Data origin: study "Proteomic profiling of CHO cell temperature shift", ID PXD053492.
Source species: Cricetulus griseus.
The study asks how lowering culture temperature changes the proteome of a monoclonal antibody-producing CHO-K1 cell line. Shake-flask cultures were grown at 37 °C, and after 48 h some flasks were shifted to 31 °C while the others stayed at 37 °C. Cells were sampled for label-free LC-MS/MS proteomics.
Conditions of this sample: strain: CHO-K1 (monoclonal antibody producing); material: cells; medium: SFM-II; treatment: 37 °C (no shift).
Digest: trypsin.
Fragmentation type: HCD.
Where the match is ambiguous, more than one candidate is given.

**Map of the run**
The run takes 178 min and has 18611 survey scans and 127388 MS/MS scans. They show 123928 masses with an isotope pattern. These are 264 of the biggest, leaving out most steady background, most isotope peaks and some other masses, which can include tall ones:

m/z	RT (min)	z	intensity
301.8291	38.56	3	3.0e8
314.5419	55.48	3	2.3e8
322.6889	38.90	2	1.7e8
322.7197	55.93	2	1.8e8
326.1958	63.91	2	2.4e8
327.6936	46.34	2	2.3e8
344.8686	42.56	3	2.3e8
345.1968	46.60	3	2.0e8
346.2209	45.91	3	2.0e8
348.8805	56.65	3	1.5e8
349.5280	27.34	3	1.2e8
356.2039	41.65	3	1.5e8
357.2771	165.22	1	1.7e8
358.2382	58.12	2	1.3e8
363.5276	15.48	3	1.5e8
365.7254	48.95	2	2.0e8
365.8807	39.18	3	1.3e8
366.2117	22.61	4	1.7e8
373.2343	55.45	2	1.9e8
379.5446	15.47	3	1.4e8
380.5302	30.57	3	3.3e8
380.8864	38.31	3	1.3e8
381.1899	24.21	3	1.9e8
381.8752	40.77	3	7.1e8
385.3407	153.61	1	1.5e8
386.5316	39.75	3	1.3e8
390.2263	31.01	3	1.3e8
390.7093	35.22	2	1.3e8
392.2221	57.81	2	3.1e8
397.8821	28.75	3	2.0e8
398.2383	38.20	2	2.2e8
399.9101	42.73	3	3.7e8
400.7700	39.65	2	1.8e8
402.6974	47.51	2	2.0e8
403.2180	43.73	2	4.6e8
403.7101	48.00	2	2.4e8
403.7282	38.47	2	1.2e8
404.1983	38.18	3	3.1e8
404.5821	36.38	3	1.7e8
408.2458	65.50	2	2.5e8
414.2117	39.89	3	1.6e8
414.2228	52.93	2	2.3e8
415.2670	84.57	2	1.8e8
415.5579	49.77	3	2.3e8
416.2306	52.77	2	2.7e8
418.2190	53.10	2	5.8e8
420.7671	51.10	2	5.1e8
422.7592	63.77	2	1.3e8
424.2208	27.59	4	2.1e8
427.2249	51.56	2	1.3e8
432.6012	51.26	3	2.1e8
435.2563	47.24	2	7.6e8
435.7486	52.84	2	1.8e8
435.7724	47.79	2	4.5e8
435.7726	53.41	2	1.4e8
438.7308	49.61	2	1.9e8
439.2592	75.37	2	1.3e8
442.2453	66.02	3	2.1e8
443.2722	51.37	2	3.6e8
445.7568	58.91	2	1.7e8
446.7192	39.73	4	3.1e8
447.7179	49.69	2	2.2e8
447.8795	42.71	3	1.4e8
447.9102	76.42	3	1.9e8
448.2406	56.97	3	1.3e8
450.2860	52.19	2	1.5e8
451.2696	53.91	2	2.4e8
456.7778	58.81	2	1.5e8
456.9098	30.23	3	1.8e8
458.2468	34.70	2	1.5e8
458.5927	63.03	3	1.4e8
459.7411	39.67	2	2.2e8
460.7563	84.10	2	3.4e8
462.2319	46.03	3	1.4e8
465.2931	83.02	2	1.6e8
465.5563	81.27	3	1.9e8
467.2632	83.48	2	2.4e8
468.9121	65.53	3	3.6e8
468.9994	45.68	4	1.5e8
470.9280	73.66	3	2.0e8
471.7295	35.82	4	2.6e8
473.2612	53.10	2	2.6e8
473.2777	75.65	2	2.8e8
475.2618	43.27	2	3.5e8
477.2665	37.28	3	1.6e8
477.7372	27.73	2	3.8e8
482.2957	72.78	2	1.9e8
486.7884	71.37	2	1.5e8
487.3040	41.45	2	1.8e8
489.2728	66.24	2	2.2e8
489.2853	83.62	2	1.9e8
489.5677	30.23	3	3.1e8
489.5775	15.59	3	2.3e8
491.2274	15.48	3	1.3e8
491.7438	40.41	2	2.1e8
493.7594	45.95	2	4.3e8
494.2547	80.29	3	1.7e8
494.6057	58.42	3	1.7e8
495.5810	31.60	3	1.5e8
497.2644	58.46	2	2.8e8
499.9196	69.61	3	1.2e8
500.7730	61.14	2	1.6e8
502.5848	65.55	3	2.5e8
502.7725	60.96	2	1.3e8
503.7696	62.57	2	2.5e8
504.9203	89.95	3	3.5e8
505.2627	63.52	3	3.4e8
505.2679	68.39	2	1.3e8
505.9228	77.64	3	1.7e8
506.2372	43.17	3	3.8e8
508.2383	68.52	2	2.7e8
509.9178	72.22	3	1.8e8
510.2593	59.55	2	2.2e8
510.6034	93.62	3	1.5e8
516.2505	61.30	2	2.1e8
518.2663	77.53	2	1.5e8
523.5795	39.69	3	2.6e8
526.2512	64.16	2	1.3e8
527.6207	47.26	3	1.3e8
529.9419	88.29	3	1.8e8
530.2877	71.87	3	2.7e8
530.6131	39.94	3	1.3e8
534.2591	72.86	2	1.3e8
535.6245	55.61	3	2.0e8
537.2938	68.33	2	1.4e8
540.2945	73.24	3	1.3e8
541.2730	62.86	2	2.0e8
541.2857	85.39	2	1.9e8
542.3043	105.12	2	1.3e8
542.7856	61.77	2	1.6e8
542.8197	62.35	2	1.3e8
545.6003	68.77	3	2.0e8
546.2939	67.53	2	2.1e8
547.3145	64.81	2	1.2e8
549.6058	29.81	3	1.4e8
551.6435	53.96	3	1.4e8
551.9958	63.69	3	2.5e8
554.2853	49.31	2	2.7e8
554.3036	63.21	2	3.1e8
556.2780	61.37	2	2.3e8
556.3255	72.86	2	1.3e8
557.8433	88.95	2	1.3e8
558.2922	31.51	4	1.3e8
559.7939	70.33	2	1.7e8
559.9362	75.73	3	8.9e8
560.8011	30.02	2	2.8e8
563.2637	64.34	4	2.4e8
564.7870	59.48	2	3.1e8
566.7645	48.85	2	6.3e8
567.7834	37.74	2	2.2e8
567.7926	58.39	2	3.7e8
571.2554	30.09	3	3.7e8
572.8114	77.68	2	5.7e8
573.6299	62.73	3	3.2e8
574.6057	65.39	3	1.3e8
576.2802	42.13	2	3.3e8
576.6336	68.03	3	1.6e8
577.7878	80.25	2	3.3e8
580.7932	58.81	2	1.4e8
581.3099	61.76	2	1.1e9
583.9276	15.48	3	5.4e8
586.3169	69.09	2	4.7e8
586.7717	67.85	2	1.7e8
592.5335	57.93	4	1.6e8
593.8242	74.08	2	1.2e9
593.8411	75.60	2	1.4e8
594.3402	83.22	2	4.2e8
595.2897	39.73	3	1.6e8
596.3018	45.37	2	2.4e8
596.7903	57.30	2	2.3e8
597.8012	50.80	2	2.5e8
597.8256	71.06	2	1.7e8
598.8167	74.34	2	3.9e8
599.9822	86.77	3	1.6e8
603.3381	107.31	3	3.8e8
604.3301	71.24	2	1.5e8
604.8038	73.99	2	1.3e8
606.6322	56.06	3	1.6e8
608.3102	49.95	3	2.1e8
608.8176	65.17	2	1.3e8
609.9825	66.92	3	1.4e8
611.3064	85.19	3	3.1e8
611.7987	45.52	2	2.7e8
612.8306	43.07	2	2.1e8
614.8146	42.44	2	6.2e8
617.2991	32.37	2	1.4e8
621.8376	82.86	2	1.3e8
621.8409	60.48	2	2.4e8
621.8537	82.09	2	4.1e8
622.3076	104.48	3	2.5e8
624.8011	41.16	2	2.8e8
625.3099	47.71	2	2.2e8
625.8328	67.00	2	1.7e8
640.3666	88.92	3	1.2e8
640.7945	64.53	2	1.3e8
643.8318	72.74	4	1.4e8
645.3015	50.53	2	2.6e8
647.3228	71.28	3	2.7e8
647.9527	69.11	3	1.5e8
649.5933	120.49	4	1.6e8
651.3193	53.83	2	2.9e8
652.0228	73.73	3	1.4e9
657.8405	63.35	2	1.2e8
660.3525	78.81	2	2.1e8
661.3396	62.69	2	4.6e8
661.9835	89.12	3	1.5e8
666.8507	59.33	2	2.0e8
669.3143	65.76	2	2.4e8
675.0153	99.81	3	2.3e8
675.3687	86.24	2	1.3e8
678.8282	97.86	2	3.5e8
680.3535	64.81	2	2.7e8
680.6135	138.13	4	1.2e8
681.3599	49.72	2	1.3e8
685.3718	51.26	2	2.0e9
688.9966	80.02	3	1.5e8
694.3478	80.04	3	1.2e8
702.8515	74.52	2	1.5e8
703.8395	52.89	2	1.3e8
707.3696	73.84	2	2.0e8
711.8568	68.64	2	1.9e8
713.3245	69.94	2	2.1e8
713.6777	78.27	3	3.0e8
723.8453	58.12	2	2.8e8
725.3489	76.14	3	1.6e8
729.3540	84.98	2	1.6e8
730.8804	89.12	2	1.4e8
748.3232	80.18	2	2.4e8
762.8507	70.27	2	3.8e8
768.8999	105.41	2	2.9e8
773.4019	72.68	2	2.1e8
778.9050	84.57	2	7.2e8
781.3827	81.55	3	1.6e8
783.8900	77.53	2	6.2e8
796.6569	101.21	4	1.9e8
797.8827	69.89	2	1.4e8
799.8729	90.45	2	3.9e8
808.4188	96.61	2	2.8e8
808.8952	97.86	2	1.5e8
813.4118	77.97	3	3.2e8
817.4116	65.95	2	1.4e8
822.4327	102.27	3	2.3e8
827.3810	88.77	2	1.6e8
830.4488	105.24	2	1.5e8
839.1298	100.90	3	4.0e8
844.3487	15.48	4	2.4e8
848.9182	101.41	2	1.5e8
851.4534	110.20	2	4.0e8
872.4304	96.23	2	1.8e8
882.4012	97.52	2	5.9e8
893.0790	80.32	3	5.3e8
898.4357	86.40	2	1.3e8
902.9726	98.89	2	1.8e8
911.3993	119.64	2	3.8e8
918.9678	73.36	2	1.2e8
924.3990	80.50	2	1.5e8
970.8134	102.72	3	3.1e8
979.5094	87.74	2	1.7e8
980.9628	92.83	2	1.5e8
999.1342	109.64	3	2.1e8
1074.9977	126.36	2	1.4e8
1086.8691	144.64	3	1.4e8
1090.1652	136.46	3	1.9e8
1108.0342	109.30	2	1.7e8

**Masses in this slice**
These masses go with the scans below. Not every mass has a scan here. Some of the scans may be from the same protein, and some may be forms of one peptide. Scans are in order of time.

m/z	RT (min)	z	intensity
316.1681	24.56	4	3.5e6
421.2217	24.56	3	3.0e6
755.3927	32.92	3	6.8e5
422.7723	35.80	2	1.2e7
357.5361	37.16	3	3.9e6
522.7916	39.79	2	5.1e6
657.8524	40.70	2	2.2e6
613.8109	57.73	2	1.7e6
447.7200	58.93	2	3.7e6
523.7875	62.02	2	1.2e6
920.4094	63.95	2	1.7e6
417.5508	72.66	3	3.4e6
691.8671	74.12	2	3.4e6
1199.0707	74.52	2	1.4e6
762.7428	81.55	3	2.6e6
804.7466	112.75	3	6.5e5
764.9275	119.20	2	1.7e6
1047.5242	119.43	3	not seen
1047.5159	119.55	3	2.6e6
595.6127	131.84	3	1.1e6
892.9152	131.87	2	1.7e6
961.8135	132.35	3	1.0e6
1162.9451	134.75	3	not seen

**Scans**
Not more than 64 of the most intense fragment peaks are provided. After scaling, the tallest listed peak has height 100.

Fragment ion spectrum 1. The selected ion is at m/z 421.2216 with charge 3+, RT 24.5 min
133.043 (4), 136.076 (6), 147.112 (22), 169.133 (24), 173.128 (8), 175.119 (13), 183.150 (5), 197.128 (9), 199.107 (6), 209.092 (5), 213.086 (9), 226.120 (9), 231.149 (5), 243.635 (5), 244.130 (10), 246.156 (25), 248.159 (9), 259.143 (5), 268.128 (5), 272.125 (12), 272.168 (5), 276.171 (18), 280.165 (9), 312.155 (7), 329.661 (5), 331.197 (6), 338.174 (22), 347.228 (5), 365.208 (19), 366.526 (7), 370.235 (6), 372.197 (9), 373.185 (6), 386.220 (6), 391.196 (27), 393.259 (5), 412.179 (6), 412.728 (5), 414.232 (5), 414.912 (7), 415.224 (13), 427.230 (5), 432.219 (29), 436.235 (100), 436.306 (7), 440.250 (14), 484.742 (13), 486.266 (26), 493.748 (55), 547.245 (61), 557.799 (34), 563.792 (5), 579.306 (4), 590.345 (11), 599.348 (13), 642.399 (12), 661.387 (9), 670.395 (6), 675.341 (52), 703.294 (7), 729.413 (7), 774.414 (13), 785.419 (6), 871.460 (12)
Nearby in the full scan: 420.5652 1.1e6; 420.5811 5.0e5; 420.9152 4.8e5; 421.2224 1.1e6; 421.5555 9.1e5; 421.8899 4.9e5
Peptide call: FKDPVKDGEAR
Reliability: very strong, 99%
Protein: V-type proton ATPase catalytic subunit A (Atp6v1a, G3H066)
What each peak is:
- 169.133: PV-CO internal
- 175.119: y1
- 197.128: PV internal
- 213.086: DP internal
- 244.130: KD internal
- 246.156: y2
- 259.143: b2-NH3
- 276.171: b2
- 312.155: DPV internal
- 329.661: y6-NH3^2+
- 338.174: y6^2+
- 372.197: y10^3+
- 373.185: b3-H2O
- 391.196: b3
- 415.224: parent-H2O^3+
- 427.230: y8-H2O^2+
- 432.219: y4
- 436.235: y8^2+
- 440.250: KDPV internal
- 484.742: y9-H2O^2+
- 493.748: y9^2+
- 547.245: y5
- 557.799: y10^2+
- 675.341: y6
- 774.414: y7
- 871.460: y8
Another precursor seems to contribute: VRTELADKVTK/3 at m/z 420.58, with y1 147.112, y2 248.159, y3 347.228, b4 486.266, b5 599.348, y6 661.387, b7 785.419

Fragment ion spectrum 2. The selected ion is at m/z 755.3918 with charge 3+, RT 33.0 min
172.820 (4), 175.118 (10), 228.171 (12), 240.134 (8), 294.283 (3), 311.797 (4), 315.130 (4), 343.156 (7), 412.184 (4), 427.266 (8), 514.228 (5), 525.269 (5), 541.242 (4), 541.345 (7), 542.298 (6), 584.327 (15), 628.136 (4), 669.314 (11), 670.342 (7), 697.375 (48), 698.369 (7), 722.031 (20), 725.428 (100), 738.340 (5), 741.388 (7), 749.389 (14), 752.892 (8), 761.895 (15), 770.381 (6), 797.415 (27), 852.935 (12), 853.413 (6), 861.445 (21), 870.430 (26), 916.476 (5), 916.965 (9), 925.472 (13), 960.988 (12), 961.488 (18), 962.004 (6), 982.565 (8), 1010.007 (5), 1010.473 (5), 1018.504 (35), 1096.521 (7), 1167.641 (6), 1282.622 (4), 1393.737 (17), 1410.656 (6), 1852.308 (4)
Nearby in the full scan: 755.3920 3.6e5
Peptide call: VKDAQQAEPEGQEKPSPAVVR isolated at M+1
Reliability: very strong, 99%
Protein: Protein PRRC2C isoform X2 (Prrc2c, A0A9J7JSD1)
What each peak is:
- 175.118: y1
- 228.171: b2
- 315.130: DAQ internal
- 412.184: PEGQ internal
- 427.266: y8^2+
- 525.269: b5-NH3
- 541.345: y5
- 542.298: b5
- 584.327: y11^2+
- 697.375: y13^2+
- 725.428: y7
- 741.388: b7
- 749.389: parent-NH3^3+
- 752.892: y14-H2O^2+
- 761.895: y14^2+
- 797.415: y15^2+
- 852.935: y16-NH3^2+
- 853.413: b8-NH3
- 861.445: y16^2+
- 870.430: b8
- 916.476: y17-H2O^2+
- 916.965: y17-NH3^2+
- 925.472: y17^2+
- 960.988: y18^2+
- 961.488: y18^2+ iso1
- 982.565: y9
- 1018.504: y19^2+
- 1096.521: b10
- 1167.641: y11
- 1393.737: y13
- 1410.656: b13

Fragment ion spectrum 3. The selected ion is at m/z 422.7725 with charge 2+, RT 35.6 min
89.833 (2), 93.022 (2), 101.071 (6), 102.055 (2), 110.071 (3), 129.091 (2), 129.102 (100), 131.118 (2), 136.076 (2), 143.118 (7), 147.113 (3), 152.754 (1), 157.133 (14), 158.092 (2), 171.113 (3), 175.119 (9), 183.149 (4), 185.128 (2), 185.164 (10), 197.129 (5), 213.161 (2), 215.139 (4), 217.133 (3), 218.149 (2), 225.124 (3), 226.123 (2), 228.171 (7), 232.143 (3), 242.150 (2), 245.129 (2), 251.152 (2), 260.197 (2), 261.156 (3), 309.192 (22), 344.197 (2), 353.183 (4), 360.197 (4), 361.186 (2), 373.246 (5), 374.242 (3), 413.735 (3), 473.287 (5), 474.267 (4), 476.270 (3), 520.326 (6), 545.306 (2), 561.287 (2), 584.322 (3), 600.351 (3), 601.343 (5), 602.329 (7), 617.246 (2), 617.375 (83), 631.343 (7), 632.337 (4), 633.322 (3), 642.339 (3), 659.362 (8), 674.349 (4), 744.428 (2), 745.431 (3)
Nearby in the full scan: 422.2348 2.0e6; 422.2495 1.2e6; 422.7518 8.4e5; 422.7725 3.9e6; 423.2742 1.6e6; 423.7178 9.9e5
Peptide call: no reliable match

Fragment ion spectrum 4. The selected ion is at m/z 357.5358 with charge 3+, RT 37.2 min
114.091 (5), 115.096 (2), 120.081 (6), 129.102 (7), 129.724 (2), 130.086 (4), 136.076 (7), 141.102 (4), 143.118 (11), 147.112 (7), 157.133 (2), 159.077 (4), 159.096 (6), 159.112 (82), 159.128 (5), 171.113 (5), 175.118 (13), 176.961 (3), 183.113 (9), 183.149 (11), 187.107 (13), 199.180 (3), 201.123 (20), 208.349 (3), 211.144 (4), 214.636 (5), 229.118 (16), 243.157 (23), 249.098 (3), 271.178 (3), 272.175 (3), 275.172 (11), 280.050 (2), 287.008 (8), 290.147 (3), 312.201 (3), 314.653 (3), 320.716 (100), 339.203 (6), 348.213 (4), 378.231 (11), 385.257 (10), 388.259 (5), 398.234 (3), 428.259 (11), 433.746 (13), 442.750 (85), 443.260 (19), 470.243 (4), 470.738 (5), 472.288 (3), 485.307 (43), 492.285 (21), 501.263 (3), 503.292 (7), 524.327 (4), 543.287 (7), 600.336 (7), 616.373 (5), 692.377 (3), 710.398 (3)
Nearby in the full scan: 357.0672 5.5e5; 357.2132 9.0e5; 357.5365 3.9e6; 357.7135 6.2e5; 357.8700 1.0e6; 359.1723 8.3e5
Peptide call: SVEDVRPLR
Reliability: very strong, 99%
Protein: Protein PRRC2C isoform X2 (Prrc2c, A0A9J7JSD1)
What each peak is:
- 159.112: a2
- 175.118: y1
- 183.149: PL-CO internal
- 187.107: b2
- 201.123: VE-CO internal
- 211.144: PL internal
- 229.118: VE internal
- 312.201: y5-NH3^2+
- 320.716: y5^2+
- 378.231: y6^2+
- 385.257: y3
- 433.746: y7-H2O^2+
- 442.750: y7^2+
- 492.285: y8^2+
- 524.327: y4-NH3

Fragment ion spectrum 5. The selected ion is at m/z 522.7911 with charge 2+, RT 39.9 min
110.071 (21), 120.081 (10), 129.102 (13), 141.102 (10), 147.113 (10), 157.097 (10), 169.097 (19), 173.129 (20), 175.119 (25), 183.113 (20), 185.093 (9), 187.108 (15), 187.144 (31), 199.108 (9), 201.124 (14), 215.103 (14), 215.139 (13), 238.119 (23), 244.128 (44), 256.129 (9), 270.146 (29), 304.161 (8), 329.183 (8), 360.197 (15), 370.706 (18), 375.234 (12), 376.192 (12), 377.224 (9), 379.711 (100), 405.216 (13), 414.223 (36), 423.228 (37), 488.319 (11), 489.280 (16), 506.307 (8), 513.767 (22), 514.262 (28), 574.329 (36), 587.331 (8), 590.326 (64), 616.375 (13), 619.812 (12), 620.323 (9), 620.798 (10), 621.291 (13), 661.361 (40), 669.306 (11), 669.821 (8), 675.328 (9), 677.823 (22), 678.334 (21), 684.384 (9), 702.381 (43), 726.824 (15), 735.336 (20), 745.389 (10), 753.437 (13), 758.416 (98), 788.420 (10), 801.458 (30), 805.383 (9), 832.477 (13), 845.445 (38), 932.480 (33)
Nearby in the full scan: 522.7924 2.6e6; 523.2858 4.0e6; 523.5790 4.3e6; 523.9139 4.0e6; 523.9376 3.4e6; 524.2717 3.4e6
Peptide call: SGVVQTIGQR
Reliability: very strong, 99%
Protein: Small ribosomal subunit protein uS5m (Mrps5, G3H025)
What each peak is:
- 175.119: y1
- 244.128: b3
- 360.197: y3
- 574.329: y5
- 684.384: y6-H2O
- 702.381: y6
- 801.458: y7

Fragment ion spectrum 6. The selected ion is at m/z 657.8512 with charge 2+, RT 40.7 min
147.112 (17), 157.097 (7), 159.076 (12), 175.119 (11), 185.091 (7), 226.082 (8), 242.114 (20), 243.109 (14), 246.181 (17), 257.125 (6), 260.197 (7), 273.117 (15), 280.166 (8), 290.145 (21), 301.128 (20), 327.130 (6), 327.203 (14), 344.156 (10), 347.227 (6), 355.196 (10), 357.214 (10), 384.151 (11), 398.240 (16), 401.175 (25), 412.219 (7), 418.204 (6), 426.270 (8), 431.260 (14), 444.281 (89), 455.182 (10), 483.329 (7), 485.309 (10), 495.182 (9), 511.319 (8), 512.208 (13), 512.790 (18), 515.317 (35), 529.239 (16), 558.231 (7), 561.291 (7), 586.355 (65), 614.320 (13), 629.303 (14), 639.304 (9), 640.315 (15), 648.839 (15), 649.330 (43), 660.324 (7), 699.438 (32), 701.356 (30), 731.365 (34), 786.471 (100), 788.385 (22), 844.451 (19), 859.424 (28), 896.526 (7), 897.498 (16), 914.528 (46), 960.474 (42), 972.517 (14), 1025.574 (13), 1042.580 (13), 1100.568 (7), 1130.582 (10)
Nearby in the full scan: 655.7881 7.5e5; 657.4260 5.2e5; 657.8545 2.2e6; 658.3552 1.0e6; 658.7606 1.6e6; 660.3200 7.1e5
Peptide call: TGNQQSIAAPTVK
Reliability: very strong, 99%
Protein: Protein PRRC2C isoform X2 (Prrc2c, A0A9J7JSD1)
What each peak is:
- 147.112: y1
- 159.076: b2
- 243.109: NQ internal
- 246.181: y2
- 257.125: QQ internal
- 273.117: b3
- 347.227: y3
- 384.151: b4-NH3
- 401.175: b4
- 426.270: y4-H2O
- 444.281: y4
- 512.208: b5-NH3
- 512.790: y10-H2O^2+
- 515.317: y5
- 529.239: b5
- 586.355: y6
- 699.438: y7
- 786.471: y8
- 897.498: y9-NH3
- 914.528: y9
- 1042.580: y10
Another precursor seems to contribute: QSQQIAQDELR/2 at m/z 658.33, with y1 175.119, b3 344.156, y5 660.324, y6 731.365, y7 844.451, y9 1100.568

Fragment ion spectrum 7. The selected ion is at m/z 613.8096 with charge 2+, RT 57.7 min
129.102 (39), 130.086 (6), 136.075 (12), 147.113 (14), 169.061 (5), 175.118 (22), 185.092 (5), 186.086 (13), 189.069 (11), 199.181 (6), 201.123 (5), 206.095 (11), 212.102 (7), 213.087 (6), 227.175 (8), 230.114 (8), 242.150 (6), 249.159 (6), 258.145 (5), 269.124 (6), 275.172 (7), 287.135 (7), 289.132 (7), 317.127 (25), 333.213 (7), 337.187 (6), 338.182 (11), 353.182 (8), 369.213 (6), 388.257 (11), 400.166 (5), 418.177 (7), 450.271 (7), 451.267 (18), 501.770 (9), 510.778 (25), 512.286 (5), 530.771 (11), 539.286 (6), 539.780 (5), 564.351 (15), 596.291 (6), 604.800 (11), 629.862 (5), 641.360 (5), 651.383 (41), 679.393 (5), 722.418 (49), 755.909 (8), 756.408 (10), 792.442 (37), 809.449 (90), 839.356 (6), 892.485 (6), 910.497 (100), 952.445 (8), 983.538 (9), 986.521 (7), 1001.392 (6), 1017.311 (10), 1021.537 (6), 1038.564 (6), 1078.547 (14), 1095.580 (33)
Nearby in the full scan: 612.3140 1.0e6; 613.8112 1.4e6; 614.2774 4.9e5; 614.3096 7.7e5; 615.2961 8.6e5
Peptide call: MGQTSASILYR
Reliability: very strong, 99%
Protein: Elongator complex protein 5 (Elp5, G3GY98)
What each peak is:
- 136.075: imm(Y)
- 175.118: y1
- 186.086: GQ internal
- 189.069: b2
- 199.181: IL-CO internal
- 201.123: SI internal
- 212.102: QT-H2O internal
- 227.175: IL internal
- 230.114: QT internal
- 269.124: GQT-H2O internal
- 287.135: GQT internal
- 289.132: a3
- 317.127: b3
- 338.182: y2
- 400.166: b4-H2O
- 418.177: b4
- 451.267: y3
- 510.778: y9-H2O^2+
- 539.286: y10-H2O^2+
- 539.780: y10-NH3^2+
- 564.351: y4
- 604.800: parent-H2O^2+
- 651.383: y5
- 722.418: y6
- 809.449: y7
- 892.485: y8-H2O
- 910.497: y8
- 1021.537: y9-NH3
- 1038.564: y9
- 1078.547: y10-NH3
- 1095.580: y10

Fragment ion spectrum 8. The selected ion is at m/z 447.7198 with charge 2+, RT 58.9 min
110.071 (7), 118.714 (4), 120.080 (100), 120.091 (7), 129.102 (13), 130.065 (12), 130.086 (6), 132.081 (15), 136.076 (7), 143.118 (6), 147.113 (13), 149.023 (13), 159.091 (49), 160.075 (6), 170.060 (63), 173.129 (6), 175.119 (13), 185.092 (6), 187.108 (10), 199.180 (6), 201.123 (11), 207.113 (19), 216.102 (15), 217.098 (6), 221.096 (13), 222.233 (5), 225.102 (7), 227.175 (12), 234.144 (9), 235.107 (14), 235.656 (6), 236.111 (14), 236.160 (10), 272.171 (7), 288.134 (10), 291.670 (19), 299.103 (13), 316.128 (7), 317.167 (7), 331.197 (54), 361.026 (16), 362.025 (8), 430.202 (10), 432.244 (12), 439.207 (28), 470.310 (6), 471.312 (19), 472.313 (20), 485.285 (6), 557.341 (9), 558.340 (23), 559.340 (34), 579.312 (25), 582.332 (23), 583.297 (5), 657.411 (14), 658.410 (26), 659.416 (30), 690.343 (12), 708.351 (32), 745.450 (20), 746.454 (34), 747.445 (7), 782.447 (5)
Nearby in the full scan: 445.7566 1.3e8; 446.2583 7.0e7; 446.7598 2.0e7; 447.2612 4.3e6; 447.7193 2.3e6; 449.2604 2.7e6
Peptide call: WEFTPSK
Reliability: very strong, 99%
Protein: V-type proton ATPase catalytic subunit A (Atp6v1a, G3H066)
What each peak is:
- 120.080: imm(F)
- 129.102: y1-H2O
- 130.086: y1-NH3
- 147.113: y1
- 159.091: imm(W)
- 234.144: y2
- 288.134: a2
- 316.128: b2
- 331.197: y3
- 432.244: y4
- 439.207: parent-NH3^2+
- 579.312: y5
- 690.343: y6-H2O
- 708.351: y6

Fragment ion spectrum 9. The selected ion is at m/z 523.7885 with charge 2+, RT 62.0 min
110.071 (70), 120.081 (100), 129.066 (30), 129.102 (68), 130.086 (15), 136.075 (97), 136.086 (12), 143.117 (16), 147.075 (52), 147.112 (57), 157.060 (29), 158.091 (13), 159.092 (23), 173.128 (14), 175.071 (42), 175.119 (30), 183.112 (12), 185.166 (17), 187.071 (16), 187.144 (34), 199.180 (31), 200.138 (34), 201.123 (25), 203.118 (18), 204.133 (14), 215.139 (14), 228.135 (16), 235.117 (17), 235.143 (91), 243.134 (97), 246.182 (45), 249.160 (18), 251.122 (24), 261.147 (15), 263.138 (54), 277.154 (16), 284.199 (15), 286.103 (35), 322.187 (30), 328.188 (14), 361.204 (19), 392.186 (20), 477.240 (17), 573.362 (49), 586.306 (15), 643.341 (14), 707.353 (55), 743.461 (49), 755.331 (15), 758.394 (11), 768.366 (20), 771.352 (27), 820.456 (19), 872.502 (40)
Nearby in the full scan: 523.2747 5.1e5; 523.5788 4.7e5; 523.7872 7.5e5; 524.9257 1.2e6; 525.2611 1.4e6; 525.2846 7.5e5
Peptide call: SSEGILVDVK
Reliability: very strong, 99%
Protein: HAUS augmin-like complex subunit 6 isoform X2 (Haus6, A0A9J7JEU7)
What each peak is:
- 129.102: y1-H2O
- 130.086: y1-NH3
- 147.075: a2
- 147.112: y1
- 157.060: b2-H2O
- 175.071: b2
- 246.182: y2
- 286.103: b3-H2O
- 328.188: LVD internal
- 361.204: y3
- 573.362: y5
- 743.461: y7
- 872.502: y8

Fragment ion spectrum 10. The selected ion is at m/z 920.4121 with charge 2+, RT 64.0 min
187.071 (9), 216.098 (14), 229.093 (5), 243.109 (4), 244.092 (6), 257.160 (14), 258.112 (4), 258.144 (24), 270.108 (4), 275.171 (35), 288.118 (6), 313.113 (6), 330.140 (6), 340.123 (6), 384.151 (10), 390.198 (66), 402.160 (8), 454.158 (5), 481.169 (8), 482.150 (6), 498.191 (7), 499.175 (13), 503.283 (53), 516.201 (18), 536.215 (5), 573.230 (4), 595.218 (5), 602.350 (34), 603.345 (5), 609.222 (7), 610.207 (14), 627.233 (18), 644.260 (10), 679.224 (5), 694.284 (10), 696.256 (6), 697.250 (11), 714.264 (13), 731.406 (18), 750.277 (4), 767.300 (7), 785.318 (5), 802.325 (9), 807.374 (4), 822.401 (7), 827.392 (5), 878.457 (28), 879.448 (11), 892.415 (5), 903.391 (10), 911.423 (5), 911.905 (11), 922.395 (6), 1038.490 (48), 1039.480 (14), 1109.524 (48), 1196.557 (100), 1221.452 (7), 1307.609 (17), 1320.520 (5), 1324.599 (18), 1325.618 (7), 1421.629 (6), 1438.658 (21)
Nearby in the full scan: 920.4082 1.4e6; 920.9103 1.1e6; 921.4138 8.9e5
Peptide call: ADTNNQSAC[Carbamidomethyl]FEVIDQK
Reliability: very strong, 99%
Protein: Protein PRRC2C isoform X2 (Prrc2c, A0A9J7JSD1)
What each peak is:
- 187.071: b2
- 216.098: TN internal
- 229.093: NN internal
- 243.109: NQ internal
- 244.092: DQ internal
- 257.160: y2-H2O
- 258.144: y2-NH3
- 270.108: b3-H2O
- 275.171: y2
- 288.118: b3
- 330.140: TNN internal
- 384.151: b4-H2O
- 390.198: y3
- 402.160: b4
- 498.191: b5-H2O
- 499.175: b5-NH3
- 503.283: y4
- 516.201: b5
- 536.215: C[Carbamidomethyl]FEV internal
- 602.350: y5
- 627.233: b6-NH3
- 644.260: b6
- 714.264: b7-NH3
- 802.325: b8
- 878.457: y7
- 911.905: parent-NH3^2+
- 1038.490: y8
- 1109.524: y9
- 1196.557: y10
- 1221.452: b11-NH3
- 1320.520: b12-NH3
- 1324.599: y11
- 1421.629: y12-NH3
- 1438.658: y12

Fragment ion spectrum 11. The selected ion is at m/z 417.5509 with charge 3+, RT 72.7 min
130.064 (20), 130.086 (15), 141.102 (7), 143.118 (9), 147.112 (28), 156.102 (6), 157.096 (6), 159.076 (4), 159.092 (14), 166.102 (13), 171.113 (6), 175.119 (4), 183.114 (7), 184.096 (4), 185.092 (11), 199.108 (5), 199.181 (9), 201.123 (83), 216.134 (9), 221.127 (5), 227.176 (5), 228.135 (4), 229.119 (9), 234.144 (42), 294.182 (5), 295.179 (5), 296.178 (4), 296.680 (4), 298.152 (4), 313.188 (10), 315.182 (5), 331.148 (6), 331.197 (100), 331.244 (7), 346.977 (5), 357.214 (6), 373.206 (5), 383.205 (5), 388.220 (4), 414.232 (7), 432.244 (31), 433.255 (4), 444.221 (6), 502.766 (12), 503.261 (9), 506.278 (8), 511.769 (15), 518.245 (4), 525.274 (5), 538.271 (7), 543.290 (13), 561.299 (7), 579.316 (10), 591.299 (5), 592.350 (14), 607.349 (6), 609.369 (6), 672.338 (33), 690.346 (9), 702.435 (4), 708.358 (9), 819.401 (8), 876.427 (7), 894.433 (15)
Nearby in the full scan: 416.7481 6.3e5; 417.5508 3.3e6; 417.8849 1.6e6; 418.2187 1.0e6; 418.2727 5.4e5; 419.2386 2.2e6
Against scan 8, the neutral mass is about 356.21 Da heavier. Shared peaks include scan 8's y1, y2, y3, y4, y5 and y6. Moved by the same mass: scan 8's b2 to 672.338 (b5 here).
Peptide call: DIKWEFTPSK
Reliability: very strong, 99%
Protein: V-type proton ATPase catalytic subunit A (Atp6v1a, G3H066)
What each peak is:
- 130.086: y1-NH3
- 147.112: y1
- 157.096: y3-H2O^2+
- 159.092: imm(W)
- 166.102: y3^2+
- 171.113: TP-CO internal
- 185.092: PS internal
- 199.108: TP internal
- 201.123: a2
- 216.134: y2-H2O
- 229.119: b2
- 234.144: y2
- 313.188: y3-H2O
- 315.182: KW internal
- 331.197: y3
- 357.214: b3
- 414.232: y4-H2O
- 432.244: y4
- 444.221: KWE internal
- 502.766: y8-H2O^2+
- 503.261: y8-NH3^2+
- 511.769: y8^2+
- 525.274: b4-H2O
- 543.290: b4
- 561.299: y5-H2O
- 579.316: y5
- 672.338: b5
- 690.346: y6-H2O
- 708.358: y6
- 819.401: b6
- 876.427: y7-H2O
- 894.433: y7

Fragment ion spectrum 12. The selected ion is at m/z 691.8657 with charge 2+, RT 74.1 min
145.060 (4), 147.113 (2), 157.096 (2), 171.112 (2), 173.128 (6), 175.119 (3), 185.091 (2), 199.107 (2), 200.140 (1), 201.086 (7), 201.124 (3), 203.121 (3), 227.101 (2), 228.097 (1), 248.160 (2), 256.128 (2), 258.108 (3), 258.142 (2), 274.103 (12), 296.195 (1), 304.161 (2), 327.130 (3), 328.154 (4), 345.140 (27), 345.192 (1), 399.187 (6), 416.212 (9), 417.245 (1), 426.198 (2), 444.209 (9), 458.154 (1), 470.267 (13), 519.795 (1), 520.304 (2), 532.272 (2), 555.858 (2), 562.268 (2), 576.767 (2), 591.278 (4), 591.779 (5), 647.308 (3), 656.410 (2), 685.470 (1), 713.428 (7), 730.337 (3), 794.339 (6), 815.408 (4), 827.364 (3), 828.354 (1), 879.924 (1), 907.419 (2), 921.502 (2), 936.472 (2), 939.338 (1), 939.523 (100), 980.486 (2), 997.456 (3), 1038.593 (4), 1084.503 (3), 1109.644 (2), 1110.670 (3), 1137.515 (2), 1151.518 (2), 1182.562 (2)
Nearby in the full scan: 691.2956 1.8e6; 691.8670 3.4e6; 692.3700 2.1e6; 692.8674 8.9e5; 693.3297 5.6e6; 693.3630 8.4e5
Peptide call: SGEAVPEGPLGTLR
Reliability: very strong, 99%
Protein: Elongator complex protein 5 (Elp5, G3GY98)
What each peak is:
- 145.060: b2
- 171.112: AV internal
- 175.119: y1
- 199.107: PE-CO internal
- 201.086: EA internal
- 227.101: PE internal
- 258.108: GEA internal
- 274.103: b3
- 327.130: b4-H2O
- 345.140: b4
- 416.212: a5
- 426.198: b5-H2O
- 444.209: b5
- 470.267: y9^2+
- 519.795: y10^2+
- 656.410: y6
- 713.428: y7
- 939.523: y9
- 1038.593: y10
Another precursor seems to contribute: GSTDNLM[Oxidation]DDIER/2 at m/z 691.30, with y2 304.161, y3 417.245, y4 532.272, y6 794.339, y7 907.419

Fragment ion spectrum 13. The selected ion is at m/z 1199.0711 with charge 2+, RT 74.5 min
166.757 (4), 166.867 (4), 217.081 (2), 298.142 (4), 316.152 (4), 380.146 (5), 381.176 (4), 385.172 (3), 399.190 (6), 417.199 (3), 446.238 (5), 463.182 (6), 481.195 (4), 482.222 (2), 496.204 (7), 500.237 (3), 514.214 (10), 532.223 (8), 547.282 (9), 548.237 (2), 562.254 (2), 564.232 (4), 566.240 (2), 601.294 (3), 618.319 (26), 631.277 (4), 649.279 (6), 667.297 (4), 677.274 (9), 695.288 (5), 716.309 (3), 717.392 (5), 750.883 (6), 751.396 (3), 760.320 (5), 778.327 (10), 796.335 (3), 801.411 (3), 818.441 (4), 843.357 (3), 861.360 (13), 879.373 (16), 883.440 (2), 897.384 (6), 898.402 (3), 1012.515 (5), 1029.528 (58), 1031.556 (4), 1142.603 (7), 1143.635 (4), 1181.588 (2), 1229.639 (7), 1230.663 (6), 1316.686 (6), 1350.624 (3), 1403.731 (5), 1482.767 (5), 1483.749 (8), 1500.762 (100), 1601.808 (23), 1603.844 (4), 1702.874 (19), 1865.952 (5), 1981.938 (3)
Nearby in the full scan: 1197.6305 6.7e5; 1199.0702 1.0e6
Peptide call: ESVTDYTTPSSSLPNTVATNNAK
Reliability: very strong, 99%
Protein: Protein PRRC2C isoform X2 (Prrc2c, A0A9J7JSD1)
What each peak is:
- 217.081: b2
- 298.142: b3-H2O
- 316.152: b3
- 380.146: TDY internal
- 399.190: b4-H2O
- 417.199: b4
- 446.238: y4
- 481.195: TDYT internal
- 514.214: b5-H2O
- 532.223: b5
- 547.282: y5
- 601.294: y6-NH3
- 618.319: y6
- 667.297: a6
- 677.274: b6-H2O
- 695.288: b6
- 717.392: y7
- 750.883: y15^2+
- 778.327: b7-H2O
- 796.335: b7
- 801.411: y16^2+
- 818.441: y8
- 879.373: b8-H2O
- 897.384: b8
- 1012.515: y10-NH3
- 1029.528: y10
- 1142.603: y11
- 1229.639: y12
- 1316.686: y13
- 1350.624: b13-H2O
- 1403.731: y14
- 1482.767: y15-H2O
- 1483.749: y15-NH3
- 1500.762: y15
- 1601.808: y16
- 1702.874: y17
- 1865.952: y18

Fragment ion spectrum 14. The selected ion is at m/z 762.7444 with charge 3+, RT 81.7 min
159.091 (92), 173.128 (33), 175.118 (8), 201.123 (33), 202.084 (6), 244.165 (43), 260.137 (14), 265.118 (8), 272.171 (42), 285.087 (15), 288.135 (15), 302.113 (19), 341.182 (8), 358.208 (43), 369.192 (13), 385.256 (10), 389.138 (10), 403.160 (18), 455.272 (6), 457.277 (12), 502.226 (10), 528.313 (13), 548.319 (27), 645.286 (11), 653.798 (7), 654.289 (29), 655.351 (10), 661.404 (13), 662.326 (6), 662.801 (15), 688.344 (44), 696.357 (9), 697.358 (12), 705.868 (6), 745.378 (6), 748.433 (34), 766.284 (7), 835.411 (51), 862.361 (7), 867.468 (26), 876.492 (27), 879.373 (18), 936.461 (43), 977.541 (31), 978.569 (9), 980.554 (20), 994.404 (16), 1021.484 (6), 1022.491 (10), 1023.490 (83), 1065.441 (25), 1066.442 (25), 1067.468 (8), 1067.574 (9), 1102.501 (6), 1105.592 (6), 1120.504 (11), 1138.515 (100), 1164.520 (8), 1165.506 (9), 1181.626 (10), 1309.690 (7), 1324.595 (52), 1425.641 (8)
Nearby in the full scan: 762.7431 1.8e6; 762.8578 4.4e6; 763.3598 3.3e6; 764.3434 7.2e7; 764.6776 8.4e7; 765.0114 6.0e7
Peptide call: GIQRPLSDISNQTQSIYIPR
Reliability: very strong, 99%
Protein: V-type proton ATPase catalytic subunit A (Atp6v1a, G3H066)
What each peak is:
- 175.118: y1
- 272.171: y2
- 385.256: y3
- 455.272: b4
- 548.319: y4
- 655.351: b12^2+
- 661.404: y5
- 697.358: b13-NH3^2+
- 705.868: b13^2+
- 748.433: y6
- 867.468: b8
- 876.492: y7
- 977.541: y8
- 980.554: b9
- 1067.574: b10
- 1105.592: y9
- 1181.626: b11
- 1309.690: b12

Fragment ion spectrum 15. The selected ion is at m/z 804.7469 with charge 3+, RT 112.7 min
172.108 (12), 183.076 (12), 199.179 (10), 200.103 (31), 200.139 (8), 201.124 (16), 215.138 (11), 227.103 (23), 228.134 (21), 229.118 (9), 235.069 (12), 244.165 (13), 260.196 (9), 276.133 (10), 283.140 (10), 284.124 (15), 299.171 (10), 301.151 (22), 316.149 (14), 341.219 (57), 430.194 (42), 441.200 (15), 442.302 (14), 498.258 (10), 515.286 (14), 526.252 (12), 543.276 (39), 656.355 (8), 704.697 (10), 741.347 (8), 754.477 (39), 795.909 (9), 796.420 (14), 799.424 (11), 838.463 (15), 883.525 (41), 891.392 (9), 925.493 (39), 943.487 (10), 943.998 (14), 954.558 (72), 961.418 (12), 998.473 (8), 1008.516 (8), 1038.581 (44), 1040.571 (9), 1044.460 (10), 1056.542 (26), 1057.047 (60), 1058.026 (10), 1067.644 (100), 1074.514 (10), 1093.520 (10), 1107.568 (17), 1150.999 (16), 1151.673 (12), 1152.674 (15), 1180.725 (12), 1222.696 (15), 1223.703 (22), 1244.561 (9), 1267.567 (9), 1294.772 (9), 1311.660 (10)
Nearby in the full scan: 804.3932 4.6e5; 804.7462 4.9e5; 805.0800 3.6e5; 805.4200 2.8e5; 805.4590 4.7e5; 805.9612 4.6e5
Peptide call: QATPEVDSSFQAILSSYEALKK
Reliability: strong, 90%
Protein: HAUS augmin-like complex subunit 6 isoform X2 (Haus6, A0A9J7JEU7)
What each peak is:
- 172.108: a2
- 183.076: b2-NH3
- 200.103: b2
- 283.140: b3-H2O
- 284.124: b3-NH3
- 301.151: b3
- 441.200: PEVD internal
- 442.302: y4-NH3
- 704.697: y19^3+
- 741.347: b7
- 838.463: y7
- 925.493: y8
- 943.487: y17^2+
- 1038.581: y9
- 1044.460: b10-H2O
- 1056.542: y19^2+
- 1057.047: y19^2+ iso1
- 1151.673: y10
- 1152.674: y10 iso1
- 1222.696: y11
- 1223.703: y11 iso1
- 1244.561: b12-NH3

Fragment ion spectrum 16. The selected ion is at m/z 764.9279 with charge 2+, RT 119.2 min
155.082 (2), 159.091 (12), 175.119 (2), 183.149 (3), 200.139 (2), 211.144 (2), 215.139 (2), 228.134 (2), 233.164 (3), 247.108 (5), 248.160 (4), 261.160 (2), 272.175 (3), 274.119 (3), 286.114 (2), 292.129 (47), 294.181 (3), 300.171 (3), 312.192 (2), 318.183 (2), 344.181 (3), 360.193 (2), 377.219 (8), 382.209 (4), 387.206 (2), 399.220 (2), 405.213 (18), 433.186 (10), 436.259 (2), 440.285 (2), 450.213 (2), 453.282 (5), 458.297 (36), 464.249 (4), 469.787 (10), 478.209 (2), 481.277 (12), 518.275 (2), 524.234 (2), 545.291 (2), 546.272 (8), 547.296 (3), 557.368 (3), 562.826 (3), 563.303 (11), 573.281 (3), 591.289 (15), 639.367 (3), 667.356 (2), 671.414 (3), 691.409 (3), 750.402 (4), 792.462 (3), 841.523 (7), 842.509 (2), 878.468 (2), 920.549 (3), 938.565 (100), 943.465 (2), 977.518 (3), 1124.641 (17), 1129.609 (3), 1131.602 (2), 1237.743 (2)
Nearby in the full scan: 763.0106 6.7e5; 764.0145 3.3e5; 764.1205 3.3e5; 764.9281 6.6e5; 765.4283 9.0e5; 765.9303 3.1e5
Peptide call: SGFLWPGLNVPLTK
Reliability: very strong, 99%
Protein: Small ribosomal subunit protein uS5m (Mrps5, G3H025)
What each peak is:
- 155.082: PG internal
- 159.091: imm(W)
- 183.149: PL-CO internal
- 200.139: LN-CO internal
- 211.144: PL internal
- 215.139: LT internal
- 228.134: LN internal
- 233.164: FL-CO internal
- 248.160: y2
- 261.160: FL internal
- 272.175: LW-CO internal
- 274.119: b3-H2O
- 292.129: b3
- 294.181: PLT-H2O internal
- 300.171: LW internal
- 312.192: PLT internal
- 318.183: GFL internal
- 377.219: a4
- 382.209: PGLN internal
- 387.206: b4-H2O
- 405.213: b4
- 440.285: y4-H2O
- 458.297: y4
- 469.787: y9^2+
- 481.277: PGLNV internal
- 557.368: y5
- 562.826: y10^2+
- 573.281: b5-H2O
- 591.289: b5
- 671.414: y6
- 841.523: y8
- 920.549: y9-H2O
- 938.565: y9
- 1124.641: y10
- 1237.743: y11

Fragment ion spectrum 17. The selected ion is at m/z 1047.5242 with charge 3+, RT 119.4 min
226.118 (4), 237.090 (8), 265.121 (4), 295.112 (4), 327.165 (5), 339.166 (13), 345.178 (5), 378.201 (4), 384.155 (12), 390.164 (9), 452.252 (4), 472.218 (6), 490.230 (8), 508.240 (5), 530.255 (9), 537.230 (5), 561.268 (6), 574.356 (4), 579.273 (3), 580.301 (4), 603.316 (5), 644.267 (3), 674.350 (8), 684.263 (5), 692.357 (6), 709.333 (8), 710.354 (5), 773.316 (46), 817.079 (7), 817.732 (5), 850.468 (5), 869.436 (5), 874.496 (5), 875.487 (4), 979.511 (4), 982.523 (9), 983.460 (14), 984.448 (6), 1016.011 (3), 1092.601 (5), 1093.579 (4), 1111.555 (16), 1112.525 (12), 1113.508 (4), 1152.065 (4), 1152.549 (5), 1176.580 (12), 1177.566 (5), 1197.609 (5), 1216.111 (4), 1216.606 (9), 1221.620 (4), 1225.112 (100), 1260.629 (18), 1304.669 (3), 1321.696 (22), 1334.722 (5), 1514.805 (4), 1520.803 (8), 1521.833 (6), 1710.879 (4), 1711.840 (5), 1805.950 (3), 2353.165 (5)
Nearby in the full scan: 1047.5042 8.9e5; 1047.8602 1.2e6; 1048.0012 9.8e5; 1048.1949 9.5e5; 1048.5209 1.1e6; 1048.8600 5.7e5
Peptide call: GSVTYIAPPGNYDASDVVLELEFEGIKEK
Reliability: strong, 90%
Protein: V-type proton ATPase catalytic subunit A (Atp6v1a, G3H066)
What each peak is:
- 226.118: b3-H2O
- 327.165: b4-H2O
- 345.178: b4
- 378.201: TYI internal
- 490.230: b5-H2O
- 508.240: b5
- 574.356: y5
- 603.316: b6-H2O
- 644.267: PPGNYD internal
- 674.350: b7-H2O
- 692.357: b7
- 850.468: y7
- 979.511: y8
- 1092.601: y9
- 1176.580: y21^2+
- 1216.111: y22-H2O^2+
- 1216.606: y22-NH3^2+
- 1225.112: y22^2+
- 1260.629: y23^2+
- 1334.722: y11
- 1805.950: y16
Another precursor seems to contribute: TNGKEPELLEPIPYEFM[Oxidation]A/2 at m/z 1047.50, with y2 237.090, b5 530.255, y6 773.316, b8 869.436, b9 982.523, y8 983.460, b12 1321.696

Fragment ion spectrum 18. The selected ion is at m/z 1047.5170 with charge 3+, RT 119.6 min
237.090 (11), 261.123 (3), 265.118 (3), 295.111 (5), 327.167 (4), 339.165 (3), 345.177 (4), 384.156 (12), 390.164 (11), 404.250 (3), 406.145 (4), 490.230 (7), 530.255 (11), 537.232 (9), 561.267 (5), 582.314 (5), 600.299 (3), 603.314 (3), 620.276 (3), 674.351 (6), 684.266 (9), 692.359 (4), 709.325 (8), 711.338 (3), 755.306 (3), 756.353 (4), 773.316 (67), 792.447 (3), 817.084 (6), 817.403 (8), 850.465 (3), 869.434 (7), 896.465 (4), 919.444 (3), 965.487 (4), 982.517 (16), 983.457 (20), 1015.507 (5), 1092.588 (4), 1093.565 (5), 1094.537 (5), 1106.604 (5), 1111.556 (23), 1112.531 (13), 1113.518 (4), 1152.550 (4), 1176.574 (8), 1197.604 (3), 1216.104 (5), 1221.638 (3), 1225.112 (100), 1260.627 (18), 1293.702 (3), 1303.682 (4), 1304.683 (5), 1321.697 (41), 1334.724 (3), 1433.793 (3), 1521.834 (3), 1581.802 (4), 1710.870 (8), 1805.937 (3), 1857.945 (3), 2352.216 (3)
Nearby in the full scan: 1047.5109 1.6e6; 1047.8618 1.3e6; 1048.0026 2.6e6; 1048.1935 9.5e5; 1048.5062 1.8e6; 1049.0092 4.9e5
Same precursor as scan 17 and at about the same time. The peaks in common include that scan's b7, y7, y9, y11, y16, y21^2+, y22^2+ and y23^2+.
Peptide call: GSVTYIAPPGNYDASDVVLELEFEGIKEK
Reliability: strong, 90%
Protein: V-type proton ATPase catalytic subunit A (Atp6v1a, G3H066)
What each peak is:
- 327.167: b4-H2O
- 345.177: b4
- 404.250: y3
- 490.230: b5-H2O
- 603.314: b6-H2O
- 674.351: b7-H2O
- 692.359: b7
- 850.465: y7
- 1092.588: y9
- 1176.574: y21^2+
- 1216.104: y22-H2O^2+
- 1221.638: y10
- 1225.112: y22^2+
- 1260.627: y23^2+
- 1334.724: y11
- 1433.793: y12
- 1805.937: y16
Another precursor seems to contribute: TNGKEPELLEPIPYEFM[Oxidation]A/2 at m/z 1047.50, with y2 237.090, y3 384.156, b5 530.255, b7 756.353, y6 773.316, b8 869.434, b9 982.517, y8 983.457, b10 1111.556, b12 1321.697

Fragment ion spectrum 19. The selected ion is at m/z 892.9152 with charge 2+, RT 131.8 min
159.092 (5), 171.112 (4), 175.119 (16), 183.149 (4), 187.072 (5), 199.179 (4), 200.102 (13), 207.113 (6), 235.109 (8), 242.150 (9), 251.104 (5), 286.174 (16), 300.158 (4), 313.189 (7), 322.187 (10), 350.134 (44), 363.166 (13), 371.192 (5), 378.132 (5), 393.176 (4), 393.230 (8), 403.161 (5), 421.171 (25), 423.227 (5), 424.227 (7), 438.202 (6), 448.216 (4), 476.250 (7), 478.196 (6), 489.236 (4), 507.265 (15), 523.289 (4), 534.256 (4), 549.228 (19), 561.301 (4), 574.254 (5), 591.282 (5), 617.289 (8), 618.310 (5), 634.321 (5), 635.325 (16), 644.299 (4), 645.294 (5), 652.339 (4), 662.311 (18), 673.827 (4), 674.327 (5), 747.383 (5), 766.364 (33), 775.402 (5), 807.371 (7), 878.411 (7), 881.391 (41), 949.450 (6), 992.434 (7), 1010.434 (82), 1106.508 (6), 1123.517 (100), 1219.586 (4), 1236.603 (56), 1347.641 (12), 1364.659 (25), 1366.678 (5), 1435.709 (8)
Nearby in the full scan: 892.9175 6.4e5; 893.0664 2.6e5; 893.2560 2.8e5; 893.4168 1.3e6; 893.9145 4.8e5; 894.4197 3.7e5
Peptide call: ADYAQLLEDMQNAFR
Reliability: very strong, 99%
Protein: V-type proton ATPase catalytic subunit A (Atp6v1a, G3H066)
What each peak is:
- 175.119: y1
- 187.072: b2
- 200.102: AQ internal
- 207.113: YA-CO internal
- 235.109: YA internal
- 242.150: QL internal
- 313.189: AQL internal
- 322.187: y2
- 350.134: b3
- 363.166: YAQ internal
- 393.176: a4
- 403.161: b4-H2O
- 421.171: b4
- 476.250: YAQL internal
- 478.196: DYAQ internal
- 507.265: y4
- 549.228: b5
- 634.321: a6
- 635.325: y5
- 644.299: b6-H2O
- 662.311: b6
- 673.827: y11-H2O^2+
- 674.327: y11-NH3^2+
- 766.364: y6
- 775.402: b7
- 881.391: y7
- 1010.434: y8
- 1123.517: y9
- 1219.586: y10-NH3
- 1236.603: y10
- 1347.641: y11-NH3
- 1364.659: y11
- 1435.709: y12

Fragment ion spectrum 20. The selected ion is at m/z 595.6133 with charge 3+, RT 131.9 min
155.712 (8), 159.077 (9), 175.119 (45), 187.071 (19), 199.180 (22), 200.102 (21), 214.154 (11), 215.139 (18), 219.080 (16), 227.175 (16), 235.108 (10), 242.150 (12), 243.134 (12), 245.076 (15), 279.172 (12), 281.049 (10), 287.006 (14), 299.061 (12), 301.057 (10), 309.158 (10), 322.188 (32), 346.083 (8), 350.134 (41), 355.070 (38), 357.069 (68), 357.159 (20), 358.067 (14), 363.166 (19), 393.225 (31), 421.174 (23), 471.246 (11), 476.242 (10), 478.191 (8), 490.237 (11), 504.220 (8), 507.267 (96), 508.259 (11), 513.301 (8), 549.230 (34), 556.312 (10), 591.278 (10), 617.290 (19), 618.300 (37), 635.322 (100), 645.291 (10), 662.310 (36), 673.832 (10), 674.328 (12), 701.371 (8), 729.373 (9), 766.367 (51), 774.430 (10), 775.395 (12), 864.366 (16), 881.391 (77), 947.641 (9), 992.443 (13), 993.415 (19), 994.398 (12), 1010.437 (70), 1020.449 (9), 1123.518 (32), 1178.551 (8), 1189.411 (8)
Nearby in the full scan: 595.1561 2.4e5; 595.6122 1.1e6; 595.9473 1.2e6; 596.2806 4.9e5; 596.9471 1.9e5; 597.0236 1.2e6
The same neutral mass as scan 19, at another charge and at about the same time. The peaks in common include that scan's y1, y2, y4, y5, y6, y7, y8 and y9.
Peptide call: ADYAQLLEDMQNAFR
Reliability: very strong, 99%
Protein: V-type proton ATPase catalytic subunit A (Atp6v1a, G3H066)
What each peak is:
- 159.077: a2
- 175.119: y1
- 187.071: b2
- 199.180: LL-CO internal
- 200.102: AQ internal
- 214.154: QL-CO internal
- 215.139: LE-CO internal
- 227.175: LL internal
- 235.108: YA internal
- 242.150: QL internal
- 243.134: LE internal
- 245.076: ED internal
- 322.188: y2
- 350.134: b3
- 363.166: YAQ internal
- 393.225: y3
- 421.174: b4
- 471.246: LLED internal
- 478.191: DYAQ internal
- 490.237: y4-NH3
- 507.267: y4
- 549.230: b5
- 618.300: y5-NH3
- 635.322: y5
- 645.291: b6-NH3
- 662.310: b6
- 673.832: y11-H2O^2+
- 674.328: y11-NH3^2+
- 766.367: y6
- 775.395: b7
- 864.366: y7-NH3
- 881.391: y7
- 993.415: y8-NH3
- 1010.437: y8
- 1123.518: y9

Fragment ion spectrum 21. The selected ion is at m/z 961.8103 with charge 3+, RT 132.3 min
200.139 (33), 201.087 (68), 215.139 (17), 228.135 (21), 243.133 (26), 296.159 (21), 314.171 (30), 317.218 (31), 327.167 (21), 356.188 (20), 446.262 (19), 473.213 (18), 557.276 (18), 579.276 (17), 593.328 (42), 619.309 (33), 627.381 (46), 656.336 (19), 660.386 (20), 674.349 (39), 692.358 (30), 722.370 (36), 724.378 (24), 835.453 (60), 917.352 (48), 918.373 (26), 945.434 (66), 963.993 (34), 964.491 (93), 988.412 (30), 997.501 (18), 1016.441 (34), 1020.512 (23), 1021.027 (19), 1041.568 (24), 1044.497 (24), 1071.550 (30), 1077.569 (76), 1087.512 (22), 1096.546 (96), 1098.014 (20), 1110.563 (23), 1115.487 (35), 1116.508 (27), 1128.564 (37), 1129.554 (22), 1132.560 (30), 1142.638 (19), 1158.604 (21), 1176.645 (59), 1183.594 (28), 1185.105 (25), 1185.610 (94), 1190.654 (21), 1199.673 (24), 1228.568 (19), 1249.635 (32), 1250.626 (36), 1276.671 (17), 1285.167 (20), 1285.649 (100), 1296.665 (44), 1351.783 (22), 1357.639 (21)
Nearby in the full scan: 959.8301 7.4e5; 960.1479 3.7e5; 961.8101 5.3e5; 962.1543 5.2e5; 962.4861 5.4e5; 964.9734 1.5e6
Compared with scan 18, the neutral mass is about 257.12 Da lighter. Recurring here: scan 18's b7. Moved by the same mass, divided by the ion's charge: that scan's y9 to 835.453 (y7 here), y22^2+ to 1096.546 (y20^2+ here).
Peptide call: GSVTYIAPPGNYDASDVVLELEFEGIK
Reliability: strong, 90%
Protein: V-type proton ATPase catalytic subunit A (Atp6v1a, G3H066)
What each peak is:
- 314.171: DVV internal
- 317.218: y3
- 327.167: b4-H2O
- 446.262: y4
- 593.328: y5
- 674.349: b7-H2O
- 692.358: b7
- 722.370: y6
- 835.453: y7
- 964.491: y8
- 1077.569: y9
- 1096.546: y20^2+
- 1176.645: y10

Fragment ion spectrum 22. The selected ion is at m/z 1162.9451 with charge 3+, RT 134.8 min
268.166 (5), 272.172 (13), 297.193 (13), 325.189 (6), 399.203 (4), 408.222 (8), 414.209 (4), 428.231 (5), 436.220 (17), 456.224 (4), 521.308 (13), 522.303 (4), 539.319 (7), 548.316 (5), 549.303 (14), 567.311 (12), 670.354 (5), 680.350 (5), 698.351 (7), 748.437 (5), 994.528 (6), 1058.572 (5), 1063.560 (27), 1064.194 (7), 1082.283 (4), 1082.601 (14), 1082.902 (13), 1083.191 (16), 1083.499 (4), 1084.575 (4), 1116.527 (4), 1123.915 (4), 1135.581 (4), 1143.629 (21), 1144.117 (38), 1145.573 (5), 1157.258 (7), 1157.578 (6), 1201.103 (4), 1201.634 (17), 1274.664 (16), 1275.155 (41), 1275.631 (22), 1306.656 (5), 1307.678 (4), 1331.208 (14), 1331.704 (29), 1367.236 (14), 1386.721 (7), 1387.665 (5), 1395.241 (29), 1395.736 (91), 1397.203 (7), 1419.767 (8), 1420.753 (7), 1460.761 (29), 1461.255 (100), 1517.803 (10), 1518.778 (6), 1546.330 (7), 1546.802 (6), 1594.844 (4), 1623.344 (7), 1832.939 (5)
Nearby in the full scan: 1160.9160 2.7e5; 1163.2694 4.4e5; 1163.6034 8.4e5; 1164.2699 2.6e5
Relative to scan 14, this peptide measures about 1200.60 Da heavier. Recurring here: scan 14's y2, y4 and y6.
Peptide call: ELGPGIMGAIFDGIQRPLSDISNQTQSIYIPR
Reliability: strong, 90%
Protein: V-type proton ATPase catalytic subunit A (Atp6v1a, G3H066)
What each peak is:
- 268.166: LGP internal
- 272.172: y2
- 325.189: LGPG internal
- 436.220: b5-H2O
- 539.319: a6
- 548.316: y4
- 549.303: b6-H2O
- 567.311: b6
- 680.350: b7-H2O
- 698.351: b7
- 748.437: y6
- 994.528: y17^2+
- 1058.572: y18^2+
- 1143.629: y20^2+
- 1157.258: parent-NH3^3+
- 1201.103: y21^2+
- 1201.634: y10-H2O
- 1274.664: y22^2+
- 1275.155: y22^2+ iso1
- 1306.656: y11
- 1331.208: y23^2+
- 1331.704: y23^2+ iso1
- 1386.721: y25-NH3^2+
- 1395.241: y25^2+
- 1395.736: y25^2+ iso1
- 1419.767: y12
- 1460.761: y26^2+
- 1461.255: b28-H2O^2+

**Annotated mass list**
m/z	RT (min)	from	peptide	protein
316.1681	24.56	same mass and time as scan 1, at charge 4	FKDPVKDGEAR	Atp6v1a
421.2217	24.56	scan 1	FKDPVKDGEAR	Atp6v1a
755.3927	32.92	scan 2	VKDAQQAEPEGQEKPSPAVVR isolated at M+1	Prrc2c
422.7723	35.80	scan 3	unknown	-
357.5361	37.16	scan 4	SVEDVRPLR	Prrc2c
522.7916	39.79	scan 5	SGVVQTIGQR	Mrps5
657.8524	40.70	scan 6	TGNQQSIAAPTVK	Prrc2c
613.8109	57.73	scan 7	MGQTSASILYR	Elp5
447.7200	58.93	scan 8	WEFTPSK	Atp6v1a
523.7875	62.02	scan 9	SSEGILVDVK	Haus6
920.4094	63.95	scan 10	ADTNNQSAC[Carbamidomethyl]FEVIDQK	Prrc2c
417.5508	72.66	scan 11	DIKWEFTPSK	Atp6v1a
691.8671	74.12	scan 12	SGEAVPEGPLGTLR	Elp5
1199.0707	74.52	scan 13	ESVTDYTTPSSSLPNTVATNNAK	Prrc2c
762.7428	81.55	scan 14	GIQRPLSDISNQTQSIYIPR	Atp6v1a
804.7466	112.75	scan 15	QATPEVDSSFQAILSSYEALKK	Haus6
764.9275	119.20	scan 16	SGFLWPGLNVPLTK	Mrps5
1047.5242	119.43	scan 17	GSVTYIAPPGNYDASDVVLELEFEGIKEK	Atp6v1a
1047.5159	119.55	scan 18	GSVTYIAPPGNYDASDVVLELEFEGIKEK	Atp6v1a
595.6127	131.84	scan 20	ADYAQLLEDMQNAFR	Atp6v1a
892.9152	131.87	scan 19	ADYAQLLEDMQNAFR	Atp6v1a
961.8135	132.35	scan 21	GSVTYIAPPGNYDASDVVLELEFEGIK	Atp6v1a
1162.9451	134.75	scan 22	ELGPGIMGAIFDGIQRPLSDISNQTQSIYIPR	Atp6v1a

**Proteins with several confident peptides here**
- Scans 1, 8, 11, 14, 17, 18, 19, 20, 21 and 22: 8 peptides of V-type proton ATPase catalytic subunit A (Atp6v1a, G3H066). These scans cover residues 89-120, 130-139, 174-202, 586-596 and 599-613 of its 617 residues.
- Scans 2, 4, 6, 10 and 13: 5 peptides of Protein PRRC2C isoform X2 (Prrc2c, A0A9J7JSD1). These scans cover residues 865-889, 1105-1117, 2098-2118 and 2155-2177 of its 2870 residues.
- Scans 5 and 16: 2 peptides of Small ribosomal subunit protein uS5m (Mrps5, G3H025). These scans cover residues 138-161 of its 431 residues.
- Scans 7 and 12: 2 peptides of Elongator complex protein 5 (Elp5, G3GY98). These scans cover residues 79-92 and 178-188 of its 300 residues.
- Scans 9 and 15: 2 peptides of HAUS augmin-like complex subunit 6 isoform X2 (Haus6, A0A9J7JEU7). These scans cover residues 593-602 and 791-812 of its 920 residues.